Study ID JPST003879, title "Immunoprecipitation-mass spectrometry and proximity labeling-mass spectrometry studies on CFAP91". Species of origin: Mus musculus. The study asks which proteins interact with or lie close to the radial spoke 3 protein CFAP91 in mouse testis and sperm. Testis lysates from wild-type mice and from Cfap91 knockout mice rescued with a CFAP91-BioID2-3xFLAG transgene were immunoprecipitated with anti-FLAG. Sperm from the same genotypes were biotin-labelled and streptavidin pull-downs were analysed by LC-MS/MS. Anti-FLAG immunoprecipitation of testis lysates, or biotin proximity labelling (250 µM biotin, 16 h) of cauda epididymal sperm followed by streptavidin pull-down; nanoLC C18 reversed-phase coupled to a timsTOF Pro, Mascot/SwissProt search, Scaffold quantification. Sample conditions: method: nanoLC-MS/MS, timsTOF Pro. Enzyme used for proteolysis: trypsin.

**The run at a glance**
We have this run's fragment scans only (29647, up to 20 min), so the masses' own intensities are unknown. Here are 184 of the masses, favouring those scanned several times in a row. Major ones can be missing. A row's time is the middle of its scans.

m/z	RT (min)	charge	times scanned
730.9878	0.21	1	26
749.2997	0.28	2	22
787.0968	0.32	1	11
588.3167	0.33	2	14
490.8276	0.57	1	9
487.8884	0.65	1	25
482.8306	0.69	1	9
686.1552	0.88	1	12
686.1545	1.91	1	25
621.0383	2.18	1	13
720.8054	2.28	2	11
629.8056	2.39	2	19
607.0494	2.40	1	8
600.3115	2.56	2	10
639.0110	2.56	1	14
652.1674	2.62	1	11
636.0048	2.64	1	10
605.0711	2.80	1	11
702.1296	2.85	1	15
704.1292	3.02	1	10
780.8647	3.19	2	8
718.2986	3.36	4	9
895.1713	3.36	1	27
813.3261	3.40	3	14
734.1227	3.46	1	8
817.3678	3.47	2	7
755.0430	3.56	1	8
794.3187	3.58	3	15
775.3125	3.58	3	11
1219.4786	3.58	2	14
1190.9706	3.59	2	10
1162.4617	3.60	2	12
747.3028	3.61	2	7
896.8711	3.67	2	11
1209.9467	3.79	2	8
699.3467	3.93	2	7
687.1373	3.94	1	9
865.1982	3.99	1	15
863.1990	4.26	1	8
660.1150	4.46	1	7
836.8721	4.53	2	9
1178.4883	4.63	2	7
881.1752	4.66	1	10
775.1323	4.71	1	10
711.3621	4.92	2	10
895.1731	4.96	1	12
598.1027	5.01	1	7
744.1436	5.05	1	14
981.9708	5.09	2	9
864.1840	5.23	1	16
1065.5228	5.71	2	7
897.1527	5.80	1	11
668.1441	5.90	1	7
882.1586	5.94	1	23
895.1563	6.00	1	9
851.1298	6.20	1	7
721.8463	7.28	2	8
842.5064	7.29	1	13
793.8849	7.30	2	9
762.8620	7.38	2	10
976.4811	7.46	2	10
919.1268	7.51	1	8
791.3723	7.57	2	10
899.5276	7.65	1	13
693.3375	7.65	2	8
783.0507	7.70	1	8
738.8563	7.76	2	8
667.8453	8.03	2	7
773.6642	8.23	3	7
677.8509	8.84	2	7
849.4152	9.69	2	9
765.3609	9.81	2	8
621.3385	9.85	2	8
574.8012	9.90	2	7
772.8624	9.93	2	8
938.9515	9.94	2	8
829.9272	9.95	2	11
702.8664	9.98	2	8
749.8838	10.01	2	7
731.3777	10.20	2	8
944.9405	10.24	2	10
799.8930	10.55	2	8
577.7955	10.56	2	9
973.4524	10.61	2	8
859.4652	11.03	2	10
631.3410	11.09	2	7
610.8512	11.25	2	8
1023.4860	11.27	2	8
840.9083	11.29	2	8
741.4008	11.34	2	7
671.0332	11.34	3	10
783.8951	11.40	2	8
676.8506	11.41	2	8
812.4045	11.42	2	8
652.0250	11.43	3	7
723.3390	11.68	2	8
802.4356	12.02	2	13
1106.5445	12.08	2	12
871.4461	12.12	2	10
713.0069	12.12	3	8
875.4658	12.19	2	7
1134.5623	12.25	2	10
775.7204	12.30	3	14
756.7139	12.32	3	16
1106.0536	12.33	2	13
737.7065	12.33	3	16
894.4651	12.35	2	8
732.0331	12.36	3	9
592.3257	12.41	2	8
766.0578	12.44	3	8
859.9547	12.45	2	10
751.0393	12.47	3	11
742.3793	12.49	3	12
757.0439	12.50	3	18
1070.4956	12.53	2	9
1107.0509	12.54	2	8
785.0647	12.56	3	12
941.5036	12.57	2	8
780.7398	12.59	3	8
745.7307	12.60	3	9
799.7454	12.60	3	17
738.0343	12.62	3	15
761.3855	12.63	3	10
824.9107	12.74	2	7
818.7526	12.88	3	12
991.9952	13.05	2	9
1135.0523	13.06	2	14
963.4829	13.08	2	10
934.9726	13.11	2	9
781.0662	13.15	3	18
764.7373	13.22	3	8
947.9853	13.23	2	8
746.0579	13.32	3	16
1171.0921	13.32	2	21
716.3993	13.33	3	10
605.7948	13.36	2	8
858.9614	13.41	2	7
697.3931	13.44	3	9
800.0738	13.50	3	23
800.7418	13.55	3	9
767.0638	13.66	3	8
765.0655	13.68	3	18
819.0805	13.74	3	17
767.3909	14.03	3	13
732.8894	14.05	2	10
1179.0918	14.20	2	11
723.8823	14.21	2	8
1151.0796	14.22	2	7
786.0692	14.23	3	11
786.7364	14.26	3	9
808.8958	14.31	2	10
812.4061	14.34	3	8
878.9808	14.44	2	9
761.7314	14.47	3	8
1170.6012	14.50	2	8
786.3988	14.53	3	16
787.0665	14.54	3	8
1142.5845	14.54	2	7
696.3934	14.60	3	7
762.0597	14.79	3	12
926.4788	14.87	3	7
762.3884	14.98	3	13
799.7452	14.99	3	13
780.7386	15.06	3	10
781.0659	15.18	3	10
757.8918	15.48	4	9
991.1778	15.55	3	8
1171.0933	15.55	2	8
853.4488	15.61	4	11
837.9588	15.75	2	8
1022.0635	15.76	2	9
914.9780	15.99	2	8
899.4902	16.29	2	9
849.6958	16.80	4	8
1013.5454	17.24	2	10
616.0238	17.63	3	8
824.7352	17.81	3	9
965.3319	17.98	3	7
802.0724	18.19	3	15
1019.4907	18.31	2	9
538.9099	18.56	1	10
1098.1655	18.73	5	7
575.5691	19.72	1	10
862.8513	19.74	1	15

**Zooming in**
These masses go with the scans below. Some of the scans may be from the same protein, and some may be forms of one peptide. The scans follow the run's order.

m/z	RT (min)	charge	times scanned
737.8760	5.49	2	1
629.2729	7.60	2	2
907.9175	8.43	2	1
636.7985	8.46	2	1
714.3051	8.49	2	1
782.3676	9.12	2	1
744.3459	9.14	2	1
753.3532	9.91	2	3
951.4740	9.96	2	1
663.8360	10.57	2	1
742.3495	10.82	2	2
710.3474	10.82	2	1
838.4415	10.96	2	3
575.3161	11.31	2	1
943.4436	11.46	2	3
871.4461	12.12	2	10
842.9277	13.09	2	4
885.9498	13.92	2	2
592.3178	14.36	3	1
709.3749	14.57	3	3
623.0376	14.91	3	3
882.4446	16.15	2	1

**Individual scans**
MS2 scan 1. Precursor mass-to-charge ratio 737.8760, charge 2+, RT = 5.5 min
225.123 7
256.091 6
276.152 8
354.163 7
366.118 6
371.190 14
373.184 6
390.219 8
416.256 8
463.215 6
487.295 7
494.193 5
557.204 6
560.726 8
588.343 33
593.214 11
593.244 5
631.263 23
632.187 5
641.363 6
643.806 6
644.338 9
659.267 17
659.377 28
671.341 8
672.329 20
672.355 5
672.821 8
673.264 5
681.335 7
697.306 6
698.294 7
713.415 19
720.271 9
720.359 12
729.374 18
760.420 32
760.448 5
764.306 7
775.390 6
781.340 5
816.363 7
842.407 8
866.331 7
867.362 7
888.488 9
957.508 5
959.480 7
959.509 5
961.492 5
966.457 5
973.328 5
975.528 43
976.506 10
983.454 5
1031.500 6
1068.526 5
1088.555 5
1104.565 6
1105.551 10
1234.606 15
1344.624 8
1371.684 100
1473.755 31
Peak identities:
* 225.123 = b2-NH3
* 354.163 = b3-NH3
* 371.190 = b3
* 416.256 = y3
* 487.295 = y4
* 588.343 = y5
* 641.363 = y6-H2O
* 659.377 = y6
* 672.329 = y12-H2O++
* 672.821 = y12-NH3++
* 681.335 = y12++
* 697.306 = b6-H2O
* 698.294 = b6-NH3
* 729.374 = parent-NH3++
* 760.420 = y7
* 816.363 = b7
* 888.488 = y8
* 957.508 = y9-H2O
* 975.528 = y9
* 1104.565 = y10
* 1344.624 = y12-NH3
Interpretation: LQEESQTATAQLR, secure

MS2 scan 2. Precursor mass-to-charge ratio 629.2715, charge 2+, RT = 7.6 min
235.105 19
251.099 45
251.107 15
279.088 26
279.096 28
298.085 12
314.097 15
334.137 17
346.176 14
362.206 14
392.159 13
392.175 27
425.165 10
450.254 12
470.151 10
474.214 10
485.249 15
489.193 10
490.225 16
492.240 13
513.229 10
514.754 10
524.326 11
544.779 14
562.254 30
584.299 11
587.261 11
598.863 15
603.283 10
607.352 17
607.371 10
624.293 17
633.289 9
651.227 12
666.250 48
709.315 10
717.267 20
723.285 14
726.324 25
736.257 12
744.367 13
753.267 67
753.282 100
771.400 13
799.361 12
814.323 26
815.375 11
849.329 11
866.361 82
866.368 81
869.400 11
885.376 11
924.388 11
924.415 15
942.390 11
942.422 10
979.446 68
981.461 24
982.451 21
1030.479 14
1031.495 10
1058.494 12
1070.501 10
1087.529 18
Peak identities:
* 251.099 = a2
* 279.096 = b2
* 392.175 = b3
* 489.193 = y4-NH3
* 490.225 = y8++
* 666.250 = y5
* 736.257 = y6-NH3
* 753.282 = y6
* 849.329 = y7-NH3
* 866.368 = y7
* 979.446 = y8
Interpretation: DYLISC(cam)SEDR, probable

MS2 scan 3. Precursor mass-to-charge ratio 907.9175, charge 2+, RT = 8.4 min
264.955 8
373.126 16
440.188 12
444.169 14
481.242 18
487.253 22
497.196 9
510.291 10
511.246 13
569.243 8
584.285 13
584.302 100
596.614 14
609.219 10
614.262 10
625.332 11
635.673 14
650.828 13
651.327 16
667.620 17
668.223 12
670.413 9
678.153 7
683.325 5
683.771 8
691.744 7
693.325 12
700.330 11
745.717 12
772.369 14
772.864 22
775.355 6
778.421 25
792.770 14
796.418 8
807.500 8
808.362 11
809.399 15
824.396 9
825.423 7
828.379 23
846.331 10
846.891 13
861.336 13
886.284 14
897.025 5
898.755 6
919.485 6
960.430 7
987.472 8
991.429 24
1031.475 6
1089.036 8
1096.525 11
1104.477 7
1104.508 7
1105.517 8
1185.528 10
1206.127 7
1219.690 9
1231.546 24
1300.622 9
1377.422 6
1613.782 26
Peak identities:
* 487.253 = y4
* 497.196 = b6-H2O
* 584.302 = y5
* 650.828 = y11++
* 651.327 = y11++ isotope
* 693.325 = b8-H2O
* 772.369 = y14++
* 772.864 = y14++ isotope
* 828.379 = y7
* 987.472 = b10
* 991.429 = y8
* 1104.508 = y9
* 1105.517 = y9 isotope
* 1231.546 = b12
* 1300.622 = y11
Interpretation: EAAGEGPVLYEDPPDQK, probable

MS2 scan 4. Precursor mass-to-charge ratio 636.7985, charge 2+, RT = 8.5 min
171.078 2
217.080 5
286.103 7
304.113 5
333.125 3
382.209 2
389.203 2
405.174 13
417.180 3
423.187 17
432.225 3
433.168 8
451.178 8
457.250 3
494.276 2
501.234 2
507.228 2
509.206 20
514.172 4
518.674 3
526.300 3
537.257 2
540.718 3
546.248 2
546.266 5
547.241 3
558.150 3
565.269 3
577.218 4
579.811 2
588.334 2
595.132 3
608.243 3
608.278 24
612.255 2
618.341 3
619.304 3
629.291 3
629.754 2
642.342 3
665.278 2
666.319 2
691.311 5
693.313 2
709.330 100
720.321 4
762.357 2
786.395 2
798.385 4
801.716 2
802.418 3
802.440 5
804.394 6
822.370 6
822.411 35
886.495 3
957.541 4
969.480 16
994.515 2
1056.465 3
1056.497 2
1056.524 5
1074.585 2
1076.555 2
Peak identities:
* 217.080 = b2
* 286.103 = b3-H2O
* 304.113 = b3
* 423.187 = a4
* 433.168 = b4-H2O
* 451.178 = b4
* 509.206 = y4
* 546.248 = b5-H2O
* 608.278 = y5
* 691.311 = y6-H2O
* 709.330 = y6
* 804.394 = y7-H2O
* 822.411 = y7
* 969.480 = y8
* 1056.524 = y9
Interpretation: TDSFITVSSC(cam)R, secure

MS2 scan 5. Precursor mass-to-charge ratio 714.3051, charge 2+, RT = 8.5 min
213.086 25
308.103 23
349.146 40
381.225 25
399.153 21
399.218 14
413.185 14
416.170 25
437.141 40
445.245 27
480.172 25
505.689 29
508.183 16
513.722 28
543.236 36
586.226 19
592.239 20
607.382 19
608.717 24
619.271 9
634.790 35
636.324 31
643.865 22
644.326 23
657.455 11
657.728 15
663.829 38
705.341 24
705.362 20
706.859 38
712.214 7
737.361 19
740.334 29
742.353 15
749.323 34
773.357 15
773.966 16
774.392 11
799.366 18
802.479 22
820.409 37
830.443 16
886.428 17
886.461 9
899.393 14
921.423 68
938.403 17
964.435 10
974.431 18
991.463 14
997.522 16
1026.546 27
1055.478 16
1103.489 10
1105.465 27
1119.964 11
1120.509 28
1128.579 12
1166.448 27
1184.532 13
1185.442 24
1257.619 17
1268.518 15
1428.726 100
Peak identities:
* 308.103 = b2
* 381.225 = y3
* 437.141 = b3
* 508.183 = b4
* 773.357 = y6
* 974.431 = y8-NH3
* 991.463 = y8
* 1103.489 = y9-NH3
* 1120.509 = y9
* 1166.448 = b9-H2O
Interpretation: C(cam)FEAFDNYHPK, probable

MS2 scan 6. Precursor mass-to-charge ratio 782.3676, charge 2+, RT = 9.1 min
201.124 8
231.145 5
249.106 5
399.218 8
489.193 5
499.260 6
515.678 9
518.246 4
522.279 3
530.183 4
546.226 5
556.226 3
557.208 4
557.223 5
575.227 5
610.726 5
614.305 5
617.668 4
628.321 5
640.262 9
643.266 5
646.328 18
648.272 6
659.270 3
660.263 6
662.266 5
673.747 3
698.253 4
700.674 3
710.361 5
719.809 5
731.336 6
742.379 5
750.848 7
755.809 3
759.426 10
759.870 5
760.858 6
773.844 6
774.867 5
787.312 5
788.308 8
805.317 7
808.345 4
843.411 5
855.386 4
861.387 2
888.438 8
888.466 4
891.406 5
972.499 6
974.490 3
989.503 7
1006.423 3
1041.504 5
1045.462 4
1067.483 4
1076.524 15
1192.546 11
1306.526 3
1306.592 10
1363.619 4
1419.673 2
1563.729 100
Peak identities:
* 499.260 = y4
* 557.223 = b5-H2O
* 575.227 = b5
* 628.321 = y5-H2O
* 646.328 = y5
* 742.379 = y6-NH3
* 773.844 = parent-NH3++
* 787.312 = b7-H2O
* 805.317 = b7
* 888.466 = y7
* 989.503 = y8
* 1076.524 = y9
* 1306.592 = y11
* 1419.673 = y12
* 1563.729 = parent
Interpretation: (cam)-SLDDSTELFTNHK, favoured

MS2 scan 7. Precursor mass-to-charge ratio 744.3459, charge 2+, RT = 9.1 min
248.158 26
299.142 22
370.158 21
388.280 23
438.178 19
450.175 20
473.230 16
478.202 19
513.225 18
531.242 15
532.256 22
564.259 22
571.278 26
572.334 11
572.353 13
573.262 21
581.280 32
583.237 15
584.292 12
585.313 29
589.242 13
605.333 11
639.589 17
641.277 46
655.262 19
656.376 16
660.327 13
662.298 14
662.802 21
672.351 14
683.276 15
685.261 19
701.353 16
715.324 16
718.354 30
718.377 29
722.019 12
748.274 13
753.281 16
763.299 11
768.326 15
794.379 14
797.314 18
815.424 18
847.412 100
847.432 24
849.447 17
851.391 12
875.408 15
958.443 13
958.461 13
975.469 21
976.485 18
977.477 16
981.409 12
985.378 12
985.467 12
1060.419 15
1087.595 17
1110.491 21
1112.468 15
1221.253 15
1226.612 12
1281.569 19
Peak identities:
* 248.158 = y2
* 299.142 = a2
* 581.280 = y9++
* 641.277 = b4
* 662.802 = y10++
* 701.353 = y6-NH3
* 718.377 = y6
* 753.281 = b5-NH3
* 847.412 = y7
* 958.443 = y8-NH3
* 975.469 = y8
Interpretation: YYWQENNLETK, secure

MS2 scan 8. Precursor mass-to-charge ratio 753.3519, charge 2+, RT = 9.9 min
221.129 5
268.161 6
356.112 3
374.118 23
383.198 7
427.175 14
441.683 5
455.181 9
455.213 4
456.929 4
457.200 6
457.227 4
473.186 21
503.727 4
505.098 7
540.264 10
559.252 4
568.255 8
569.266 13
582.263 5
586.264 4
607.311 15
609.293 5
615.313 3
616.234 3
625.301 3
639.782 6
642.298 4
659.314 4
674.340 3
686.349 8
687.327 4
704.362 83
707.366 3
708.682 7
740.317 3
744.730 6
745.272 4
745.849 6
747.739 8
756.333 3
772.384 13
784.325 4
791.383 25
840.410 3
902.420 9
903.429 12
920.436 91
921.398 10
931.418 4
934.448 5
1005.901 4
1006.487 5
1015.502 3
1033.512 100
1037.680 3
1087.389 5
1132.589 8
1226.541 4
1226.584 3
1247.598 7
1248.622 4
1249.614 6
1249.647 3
Peak identities:
* 356.112 = b3-H2O
* 374.118 = b3
* 455.181 = b4-H2O
* 457.227 = EDVI internal
* 473.186 = b4
* 568.255 = b5-H2O
* 586.264 = b5
* 607.311 = y5
* 615.313 = y11-H2O++
* 686.349 = y6-H2O
* 687.327 = y6-NH3
* 704.362 = y6
* 784.325 = b7-H2O
* 791.383 = y7
* 902.420 = y8-H2O
* 920.436 = y8
* 1015.502 = y9-H2O
* 1033.512 = y9
* 1132.589 = y10
* 1226.541 = b11-H2O
* 1247.598 = y11
Interpretation: EEDVIESPPTFDK, secure

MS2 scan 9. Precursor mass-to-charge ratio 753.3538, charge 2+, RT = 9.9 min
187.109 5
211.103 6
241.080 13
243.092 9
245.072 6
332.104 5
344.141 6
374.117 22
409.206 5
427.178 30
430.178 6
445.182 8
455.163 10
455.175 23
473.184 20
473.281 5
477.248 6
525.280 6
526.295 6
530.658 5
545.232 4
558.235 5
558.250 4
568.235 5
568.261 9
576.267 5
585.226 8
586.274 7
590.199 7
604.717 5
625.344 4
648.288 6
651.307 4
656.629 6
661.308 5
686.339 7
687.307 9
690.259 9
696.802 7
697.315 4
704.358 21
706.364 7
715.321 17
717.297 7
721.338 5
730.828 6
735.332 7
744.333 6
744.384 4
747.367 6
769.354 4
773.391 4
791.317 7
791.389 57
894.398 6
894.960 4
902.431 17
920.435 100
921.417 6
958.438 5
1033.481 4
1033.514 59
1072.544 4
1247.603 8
The same precursor as scan 8 and at about the same time. Shared peaks include that scan's b3, b4, b5, y6, y7, y8, y9 and y11.
Peak identities:
* 241.080 = b2-H2O
* 344.141 = EDV internal
* 374.117 = b3
* 409.206 = y3
* 455.175 = b4-H2O
* 473.184 = b4
* 558.250 = PPTFD internal
* 568.261 = b5-H2O
* 586.274 = b5
* 686.339 = y6-H2O
* 704.358 = y6
* 791.389 = y7
* 902.431 = y8-H2O
* 920.435 = y8
* 1033.514 = y9
* 1247.603 = y11
Interpretation: EEDVIESPPTFDK, secure

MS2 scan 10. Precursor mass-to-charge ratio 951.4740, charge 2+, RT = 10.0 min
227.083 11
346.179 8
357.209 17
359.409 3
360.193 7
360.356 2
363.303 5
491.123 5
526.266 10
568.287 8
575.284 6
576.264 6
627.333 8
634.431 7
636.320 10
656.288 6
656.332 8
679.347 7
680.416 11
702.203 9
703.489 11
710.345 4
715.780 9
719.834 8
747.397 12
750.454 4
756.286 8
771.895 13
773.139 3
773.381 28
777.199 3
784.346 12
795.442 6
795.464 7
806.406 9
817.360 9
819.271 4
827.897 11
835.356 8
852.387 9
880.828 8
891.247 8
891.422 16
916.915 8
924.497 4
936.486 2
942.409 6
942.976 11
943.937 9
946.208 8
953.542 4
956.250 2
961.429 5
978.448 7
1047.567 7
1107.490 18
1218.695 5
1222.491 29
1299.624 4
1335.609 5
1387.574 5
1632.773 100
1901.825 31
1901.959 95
Peak identities:
* 357.209 = b3
* 360.193 = y3
* 575.284 = y6
* 680.416 = b6
* 773.381 = y15++
* 795.464 = b7
* 891.422 = y9
* 924.497 = b8
* 942.976 = parent-NH3++
* 961.429 = y10-NH3
* 978.448 = y10
* 1107.490 = y11
* 1335.609 = y13
* 1632.773 = y16
Interpretation: (cam)-IVSPLIDESSQTGGTGQR, uncertain

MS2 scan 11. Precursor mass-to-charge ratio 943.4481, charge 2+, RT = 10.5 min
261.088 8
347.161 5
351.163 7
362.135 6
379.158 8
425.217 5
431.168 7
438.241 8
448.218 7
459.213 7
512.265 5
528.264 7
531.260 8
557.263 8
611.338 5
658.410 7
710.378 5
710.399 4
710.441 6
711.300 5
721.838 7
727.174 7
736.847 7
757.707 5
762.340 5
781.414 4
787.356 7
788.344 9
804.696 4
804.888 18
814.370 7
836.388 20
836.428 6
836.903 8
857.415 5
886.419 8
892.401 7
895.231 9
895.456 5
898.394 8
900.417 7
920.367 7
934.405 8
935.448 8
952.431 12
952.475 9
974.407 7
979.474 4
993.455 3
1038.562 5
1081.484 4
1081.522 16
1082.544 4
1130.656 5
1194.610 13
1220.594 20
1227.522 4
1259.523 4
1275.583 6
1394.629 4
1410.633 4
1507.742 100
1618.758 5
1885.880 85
Peak identities:
* 261.088 = b2-NH3
* 351.163 = a3
* 362.135 = b3-NH3
* 379.158 = b3
* 425.217 = y3
* 710.378 = y6
* 781.414 = y7
* 787.356 = b7-H2O
* 788.344 = b7-NH3
* 804.888 = y15++
* 886.419 = y16++
* 895.456 = y8
* 934.405 = b8
* 935.448 = y9-NH3
* 952.475 = y9
* 974.407 = b9-NH3
* 1081.522 = y10
* 1194.610 = y11
* 1275.583 = b12
* 1507.742 = y14
* 1885.880 = parent
Interpretation: NYTPSELEGNAVVSYSR, secure

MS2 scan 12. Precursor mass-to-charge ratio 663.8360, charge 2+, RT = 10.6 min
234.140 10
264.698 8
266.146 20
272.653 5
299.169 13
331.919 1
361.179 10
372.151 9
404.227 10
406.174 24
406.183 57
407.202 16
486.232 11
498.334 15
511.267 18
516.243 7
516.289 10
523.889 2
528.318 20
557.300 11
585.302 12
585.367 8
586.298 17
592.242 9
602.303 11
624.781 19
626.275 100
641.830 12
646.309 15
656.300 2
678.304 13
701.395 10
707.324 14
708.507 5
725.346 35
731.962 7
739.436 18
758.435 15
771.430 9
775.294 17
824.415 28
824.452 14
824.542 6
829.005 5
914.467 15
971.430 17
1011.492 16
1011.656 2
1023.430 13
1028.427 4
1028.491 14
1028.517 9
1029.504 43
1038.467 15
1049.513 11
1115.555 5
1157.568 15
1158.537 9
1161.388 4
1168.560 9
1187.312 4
Peak identities: none made
Interpretation: unknown

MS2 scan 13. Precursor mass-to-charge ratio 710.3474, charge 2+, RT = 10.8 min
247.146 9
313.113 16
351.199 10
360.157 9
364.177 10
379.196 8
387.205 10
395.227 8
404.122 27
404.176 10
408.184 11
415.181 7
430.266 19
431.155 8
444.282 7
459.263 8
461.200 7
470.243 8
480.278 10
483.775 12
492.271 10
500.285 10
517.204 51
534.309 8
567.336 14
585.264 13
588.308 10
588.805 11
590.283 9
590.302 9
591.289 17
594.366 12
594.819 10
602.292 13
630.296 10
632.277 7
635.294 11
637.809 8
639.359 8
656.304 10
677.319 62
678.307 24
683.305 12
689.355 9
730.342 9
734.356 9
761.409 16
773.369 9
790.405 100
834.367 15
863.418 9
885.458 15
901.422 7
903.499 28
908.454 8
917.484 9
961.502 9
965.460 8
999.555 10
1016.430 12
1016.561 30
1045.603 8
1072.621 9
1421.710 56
Peak identities:
* 387.205 = C(cam)LL internal
* 404.122 = b3
* 500.285 = y9-NH3++
* 517.204 = b4
* 588.805 = y10++
* 590.283 = y5
* 602.292 = a5
* 630.296 = b5
* 677.319 = y6
* 773.369 = y7-NH3
* 790.405 = y7
* 903.499 = y8
* 999.555 = y9-NH3
* 1016.561 = y9
Interpretation: (cam)-GEC(cam)LLLSSVDNR, favoured

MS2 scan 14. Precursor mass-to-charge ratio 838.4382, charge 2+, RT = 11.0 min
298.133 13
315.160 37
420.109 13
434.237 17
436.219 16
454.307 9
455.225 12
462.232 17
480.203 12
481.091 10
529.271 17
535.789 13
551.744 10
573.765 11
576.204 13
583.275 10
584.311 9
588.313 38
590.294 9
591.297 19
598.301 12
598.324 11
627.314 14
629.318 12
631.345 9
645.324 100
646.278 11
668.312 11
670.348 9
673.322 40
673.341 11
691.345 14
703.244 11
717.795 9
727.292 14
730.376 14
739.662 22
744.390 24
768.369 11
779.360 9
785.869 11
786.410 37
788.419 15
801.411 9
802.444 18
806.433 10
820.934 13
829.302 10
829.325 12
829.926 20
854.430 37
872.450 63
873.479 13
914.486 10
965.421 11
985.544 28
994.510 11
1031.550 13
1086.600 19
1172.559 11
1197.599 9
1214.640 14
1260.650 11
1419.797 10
Peak identities:
* 315.160 = b3
* 434.237 = a4
* 462.232 = b4
* 588.313 = y5
* 590.294 = b5
* 645.324 = y6
* 673.322 = b6-H2O
* 691.345 = b6
* 744.390 = y7
* 786.410 = b7-H2O
* 829.926 = parent-NH3++
* 872.450 = y8
* 914.486 = b8-H2O
* 985.544 = y9
* 1031.550 = b9
* 1086.600 = y10
* 1197.599 = y11-NH3
* 1214.640 = y11
Interpretation: (cam)-SLGFQTIQVGNQQAK, favoured

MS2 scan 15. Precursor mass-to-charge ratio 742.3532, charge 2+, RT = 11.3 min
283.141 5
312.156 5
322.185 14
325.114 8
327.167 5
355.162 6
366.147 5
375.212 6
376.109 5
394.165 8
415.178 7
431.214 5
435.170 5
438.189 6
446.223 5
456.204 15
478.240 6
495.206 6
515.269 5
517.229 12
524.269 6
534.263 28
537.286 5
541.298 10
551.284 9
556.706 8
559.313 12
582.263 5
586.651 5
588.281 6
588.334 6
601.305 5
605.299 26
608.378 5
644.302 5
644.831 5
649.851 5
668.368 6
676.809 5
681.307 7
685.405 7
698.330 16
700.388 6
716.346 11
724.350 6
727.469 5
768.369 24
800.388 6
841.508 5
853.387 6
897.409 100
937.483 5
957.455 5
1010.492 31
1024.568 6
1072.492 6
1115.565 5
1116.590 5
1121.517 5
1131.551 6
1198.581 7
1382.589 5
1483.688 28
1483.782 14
Peak identities:
* 322.185 = y2
* 355.162 = b4-H2O
* 431.214 = STIE internal
* 456.204 = b5-H2O
* 534.263 = y4
* 588.281 = y5-NH3
* 605.299 = y5
* 676.809 = y12-H2O++
* 698.330 = b7-H2O
* 716.346 = b7
* 768.369 = y6
* 897.409 = y7
* 1010.492 = y8
* 1198.581 = y10
Interpretation: LGDSTIEYAPDFR, secure

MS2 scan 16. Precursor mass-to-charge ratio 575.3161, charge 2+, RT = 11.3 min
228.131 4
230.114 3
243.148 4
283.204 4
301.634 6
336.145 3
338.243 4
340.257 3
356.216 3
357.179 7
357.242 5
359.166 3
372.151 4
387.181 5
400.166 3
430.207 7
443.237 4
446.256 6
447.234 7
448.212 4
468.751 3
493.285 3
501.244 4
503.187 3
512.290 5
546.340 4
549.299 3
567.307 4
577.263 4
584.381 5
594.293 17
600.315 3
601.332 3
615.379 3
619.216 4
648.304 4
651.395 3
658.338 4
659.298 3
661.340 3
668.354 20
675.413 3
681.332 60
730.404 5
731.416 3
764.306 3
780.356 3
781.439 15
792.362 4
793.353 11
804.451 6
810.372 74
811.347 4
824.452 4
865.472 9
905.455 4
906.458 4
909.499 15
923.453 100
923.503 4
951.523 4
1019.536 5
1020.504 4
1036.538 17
Peak identities:
* 340.257 = b3
* 356.216 = LLE internal
* 359.166 = y3-NH3
* 430.207 = y4-NH3
* 447.234 = y4
* 577.263 = y5-NH3
* 594.293 = y5
* 681.332 = y6
* 792.362 = y7-H2O
* 793.353 = y7-NH3
* 810.372 = y7
* 905.455 = y8-H2O
* 906.458 = y8-H2O isotope
* 923.453 = y8
* 1036.538 = y9
Interpretation: ILLESFASNR, secure

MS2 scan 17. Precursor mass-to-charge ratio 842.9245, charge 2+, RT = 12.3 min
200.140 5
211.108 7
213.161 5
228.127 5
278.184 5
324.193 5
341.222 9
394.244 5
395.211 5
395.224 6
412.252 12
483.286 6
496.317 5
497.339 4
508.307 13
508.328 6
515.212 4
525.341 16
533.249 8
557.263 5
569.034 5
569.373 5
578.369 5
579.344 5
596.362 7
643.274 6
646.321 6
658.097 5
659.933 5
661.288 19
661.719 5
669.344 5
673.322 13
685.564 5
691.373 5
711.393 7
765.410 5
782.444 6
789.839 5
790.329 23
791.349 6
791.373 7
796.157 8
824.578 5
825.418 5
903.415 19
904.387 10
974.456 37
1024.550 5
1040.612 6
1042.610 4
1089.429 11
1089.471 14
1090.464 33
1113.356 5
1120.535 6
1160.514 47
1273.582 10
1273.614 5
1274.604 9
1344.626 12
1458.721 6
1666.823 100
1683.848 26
Peak identities:
* 200.140 = a2
* 211.108 = b2-NH3
* 213.161 = VI internal
* 324.193 = b3-NH3
* 341.222 = b3
* 394.244 = b4-H2O
* 395.224 = b4-NH3
* 412.252 = b4
* 508.307 = b5-NH3
* 515.212 = y4-NH3
* 525.341 = b5
* 578.369 = b6-H2O
* 579.344 = b6-NH3
* 643.274 = y5-H2O
* 661.288 = y5
* 711.393 = b7
* 765.410 = b8-NH3
* 782.444 = b8
* 790.329 = y6
* 903.415 = y7
* 974.456 = y8
* 1024.550 = b10
* 1089.471 = y9
* 1160.514 = y10
* 1273.614 = y11
* 1344.626 = y12
Interpretation: QVIALADAIEENQDR, secure

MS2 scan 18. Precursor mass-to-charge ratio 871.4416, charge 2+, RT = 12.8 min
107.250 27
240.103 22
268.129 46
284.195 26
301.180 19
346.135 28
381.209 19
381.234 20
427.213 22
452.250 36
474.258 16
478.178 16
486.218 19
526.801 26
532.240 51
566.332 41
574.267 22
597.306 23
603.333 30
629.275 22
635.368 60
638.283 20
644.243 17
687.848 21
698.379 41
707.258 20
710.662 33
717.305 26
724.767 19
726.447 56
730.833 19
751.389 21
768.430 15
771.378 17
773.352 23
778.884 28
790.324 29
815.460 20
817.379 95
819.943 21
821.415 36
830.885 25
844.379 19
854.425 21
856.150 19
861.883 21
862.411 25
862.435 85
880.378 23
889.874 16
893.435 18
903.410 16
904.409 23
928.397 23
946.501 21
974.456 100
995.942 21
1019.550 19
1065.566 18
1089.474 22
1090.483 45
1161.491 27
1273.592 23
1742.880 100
Peak identities: none made
Interpretation: unidentified

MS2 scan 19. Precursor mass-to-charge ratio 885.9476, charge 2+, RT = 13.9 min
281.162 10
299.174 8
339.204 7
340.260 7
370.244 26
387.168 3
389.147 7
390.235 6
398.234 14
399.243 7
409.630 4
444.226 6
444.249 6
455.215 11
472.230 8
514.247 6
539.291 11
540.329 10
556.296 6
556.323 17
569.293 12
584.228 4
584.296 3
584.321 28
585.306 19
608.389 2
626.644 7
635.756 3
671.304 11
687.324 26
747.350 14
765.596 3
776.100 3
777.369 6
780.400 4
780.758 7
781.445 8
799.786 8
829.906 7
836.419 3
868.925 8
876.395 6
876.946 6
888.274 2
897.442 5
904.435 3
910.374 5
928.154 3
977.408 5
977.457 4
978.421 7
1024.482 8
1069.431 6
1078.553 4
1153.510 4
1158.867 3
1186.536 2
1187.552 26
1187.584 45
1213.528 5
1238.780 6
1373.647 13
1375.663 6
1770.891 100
Peak identities:
* 281.162 = b3-H2O
* 299.174 = b3
* 370.244 = a4
* 398.234 = b4
* 556.323 = a5
* 569.293 = PLTEQ internal
* 584.321 = b5
* 687.324 = y11++
* 747.350 = y6
* 876.395 = y7
* 876.946 = parent-H2O++
* 977.457 = y8
* 1187.584 = y10
* 1373.647 = y11
* 1770.891 = parent
Interpretation: LQGVWPLTEQEDDLK, probable

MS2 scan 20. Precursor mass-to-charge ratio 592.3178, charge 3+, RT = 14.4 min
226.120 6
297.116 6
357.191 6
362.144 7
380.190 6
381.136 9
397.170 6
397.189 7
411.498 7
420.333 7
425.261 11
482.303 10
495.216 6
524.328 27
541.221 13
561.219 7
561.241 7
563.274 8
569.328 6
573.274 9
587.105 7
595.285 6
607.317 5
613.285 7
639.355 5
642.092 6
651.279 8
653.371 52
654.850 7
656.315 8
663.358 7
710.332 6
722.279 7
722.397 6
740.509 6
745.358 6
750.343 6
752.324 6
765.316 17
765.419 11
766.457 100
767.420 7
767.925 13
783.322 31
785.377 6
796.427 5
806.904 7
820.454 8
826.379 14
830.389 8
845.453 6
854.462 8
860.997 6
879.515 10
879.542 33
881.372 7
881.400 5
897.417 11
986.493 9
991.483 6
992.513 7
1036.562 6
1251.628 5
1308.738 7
Peak identities:
* 226.120 = PQ internal
* 425.261 = y3
* 524.328 = y4
* 541.221 = PQAED internal
* 651.279 = b8-NH3
* 653.371 = y5
* 765.316 = b9-H2O
* 766.457 = y6
* 783.322 = b9
* 879.542 = y7
* 991.483 = b11-H2O
* 1251.628 = b13
Interpretation: AGGGPQAEDLLLEVHLR, probable

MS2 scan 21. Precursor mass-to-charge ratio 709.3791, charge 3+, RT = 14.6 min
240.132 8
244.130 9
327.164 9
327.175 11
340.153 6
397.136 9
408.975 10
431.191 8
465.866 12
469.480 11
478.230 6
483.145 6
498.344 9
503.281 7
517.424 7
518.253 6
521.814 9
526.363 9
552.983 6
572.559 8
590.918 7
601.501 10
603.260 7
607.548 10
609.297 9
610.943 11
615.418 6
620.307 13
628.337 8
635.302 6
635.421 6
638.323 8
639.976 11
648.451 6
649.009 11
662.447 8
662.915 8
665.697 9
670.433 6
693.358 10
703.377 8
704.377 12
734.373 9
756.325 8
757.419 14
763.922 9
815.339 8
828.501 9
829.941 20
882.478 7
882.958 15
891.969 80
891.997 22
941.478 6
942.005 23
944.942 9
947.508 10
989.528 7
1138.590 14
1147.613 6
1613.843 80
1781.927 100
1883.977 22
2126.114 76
Peak identities:
* 244.130 = b2
* 327.164 = b3-H2O
* 638.323 = y11++
* 693.358 = y12-H2O++
* 703.377 = parent-H2O+++
* 763.922 = b14-NH3++
* 829.941 = b15++
* 882.478 = y16-H2O++
* 882.958 = y16-NH3++
* 942.005 = y17++
* 1138.590 = y10
* 1613.843 = y14
* 1781.927 = y16
Interpretation: DKTPAPLQHLDTLLDGTYK, probable

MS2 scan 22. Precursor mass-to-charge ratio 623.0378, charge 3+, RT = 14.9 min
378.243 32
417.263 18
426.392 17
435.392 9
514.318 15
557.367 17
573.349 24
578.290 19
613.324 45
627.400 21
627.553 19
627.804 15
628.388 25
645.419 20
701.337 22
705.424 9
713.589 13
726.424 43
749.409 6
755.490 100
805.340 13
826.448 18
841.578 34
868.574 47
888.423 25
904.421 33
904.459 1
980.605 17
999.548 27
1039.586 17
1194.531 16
Peak identities:
* 378.243 = b6++
* 417.263 = b3
* 514.318 = b4
* 613.324 = y6
* 627.400 = b5
* 726.424 = y7
* 755.490 = b6
* 868.574 = b7
* 999.548 = y9
Interpretation: FRLPLKLIC(cam)LPGQPSK, probable

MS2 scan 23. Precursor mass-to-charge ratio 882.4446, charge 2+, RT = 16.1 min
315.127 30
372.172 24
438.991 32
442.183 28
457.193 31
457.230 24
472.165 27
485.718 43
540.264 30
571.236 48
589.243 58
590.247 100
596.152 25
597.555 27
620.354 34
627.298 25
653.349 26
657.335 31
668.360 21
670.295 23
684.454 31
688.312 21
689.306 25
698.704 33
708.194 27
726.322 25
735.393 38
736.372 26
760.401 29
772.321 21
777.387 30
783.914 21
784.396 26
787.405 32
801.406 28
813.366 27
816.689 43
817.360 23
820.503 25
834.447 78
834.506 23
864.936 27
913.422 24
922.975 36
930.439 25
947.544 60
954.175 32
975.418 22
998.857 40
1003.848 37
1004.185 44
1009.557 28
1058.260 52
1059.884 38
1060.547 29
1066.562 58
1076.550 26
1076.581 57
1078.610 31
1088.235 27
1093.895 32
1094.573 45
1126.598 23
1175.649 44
Peak identities:
* 457.230 = EVVE internal
* 472.165 = b5-H2O
* 571.236 = b6-H2O
* 589.243 = b6
* 620.354 = y6
* 670.295 = b7-H2O
* 688.312 = b7
* 735.393 = y7
* 817.360 = b8
* 834.447 = y8
* 930.439 = b9
* 947.544 = y9
* 1076.581 = y10
* 1175.649 = y11
Interpretation: SSEGEVVELVDTISTAK, probable

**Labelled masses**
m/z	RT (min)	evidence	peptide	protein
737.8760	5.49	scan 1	LQEESQTATAQLR	Sipa1l2
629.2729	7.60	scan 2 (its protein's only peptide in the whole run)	DYLISC(cam)SEDR	Spag16 (rests on one peptide)
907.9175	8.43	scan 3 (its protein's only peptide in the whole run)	EAAGEGPVLYEDPPDQK	Apex1 (rests on one peptide)
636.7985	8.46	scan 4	TDSFITVSSC(cam)R	Bbs9
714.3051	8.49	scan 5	C(cam)FEAFDNYHPK	Piwil2
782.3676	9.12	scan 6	(cam)-SLDDSTELFTNHK (uncertain)	Bbs9, if the peptide is right
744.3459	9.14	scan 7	YYWQENNLETK	Dnah7b
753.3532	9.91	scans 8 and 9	EEDVIESPPTFDK	Catip
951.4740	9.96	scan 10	(cam)-IVSPLIDESSQTGGTGQR (only a guess)	Pde1c, if the peptide is right
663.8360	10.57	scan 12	unknown	-
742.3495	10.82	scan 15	LGDSTIEYAPDFR	Dnah7b
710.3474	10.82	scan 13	(cam)-GEC(cam)LLLSSVDNR (uncertain)	Sipa1l2, if the peptide is right
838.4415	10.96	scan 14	(cam)-SLGFQTIQVGNQQAK (uncertain)	Catip, if the peptide is right
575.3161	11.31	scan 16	ILLESFASNR	Tdrd9
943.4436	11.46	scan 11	NYTPSELEGNAVVSYSR	Bbs9
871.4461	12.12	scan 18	unknown	-
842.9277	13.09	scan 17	QVIALADAIEENQDR	Bbs9
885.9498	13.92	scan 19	LQGVWPLTEQEDDLK	Bbs9
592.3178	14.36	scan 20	AGGGPQAEDLLLEVHLR	Bbs9
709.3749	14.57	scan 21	DKTPAPLQHLDTLLDGTYK	Bbs9
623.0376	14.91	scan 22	FRLPLKLIC(cam)LPGQPSK	Bbs9
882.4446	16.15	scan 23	SSEGEVVELVDTISTAK	Dnah7b

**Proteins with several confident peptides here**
- Scans 4, 11, 17, 19, 20, 21 and 22: 7 peptides of Protein PTHB1 (Bbs9, Q811G0). These scans cover residues 59-75, 190-200, 397-411, 493-509, 526-541 and 685-718 of its 885 residues. Scan 6 may belong here too.
- Scans 7, 15 and 23: 3 peptides of Dynein axonemal heavy chain 7 (Dnah7b, L7N1Y0). These scans cover residues 1163-1179, 1316-1326 and 3110-3122 of its 4068 residues.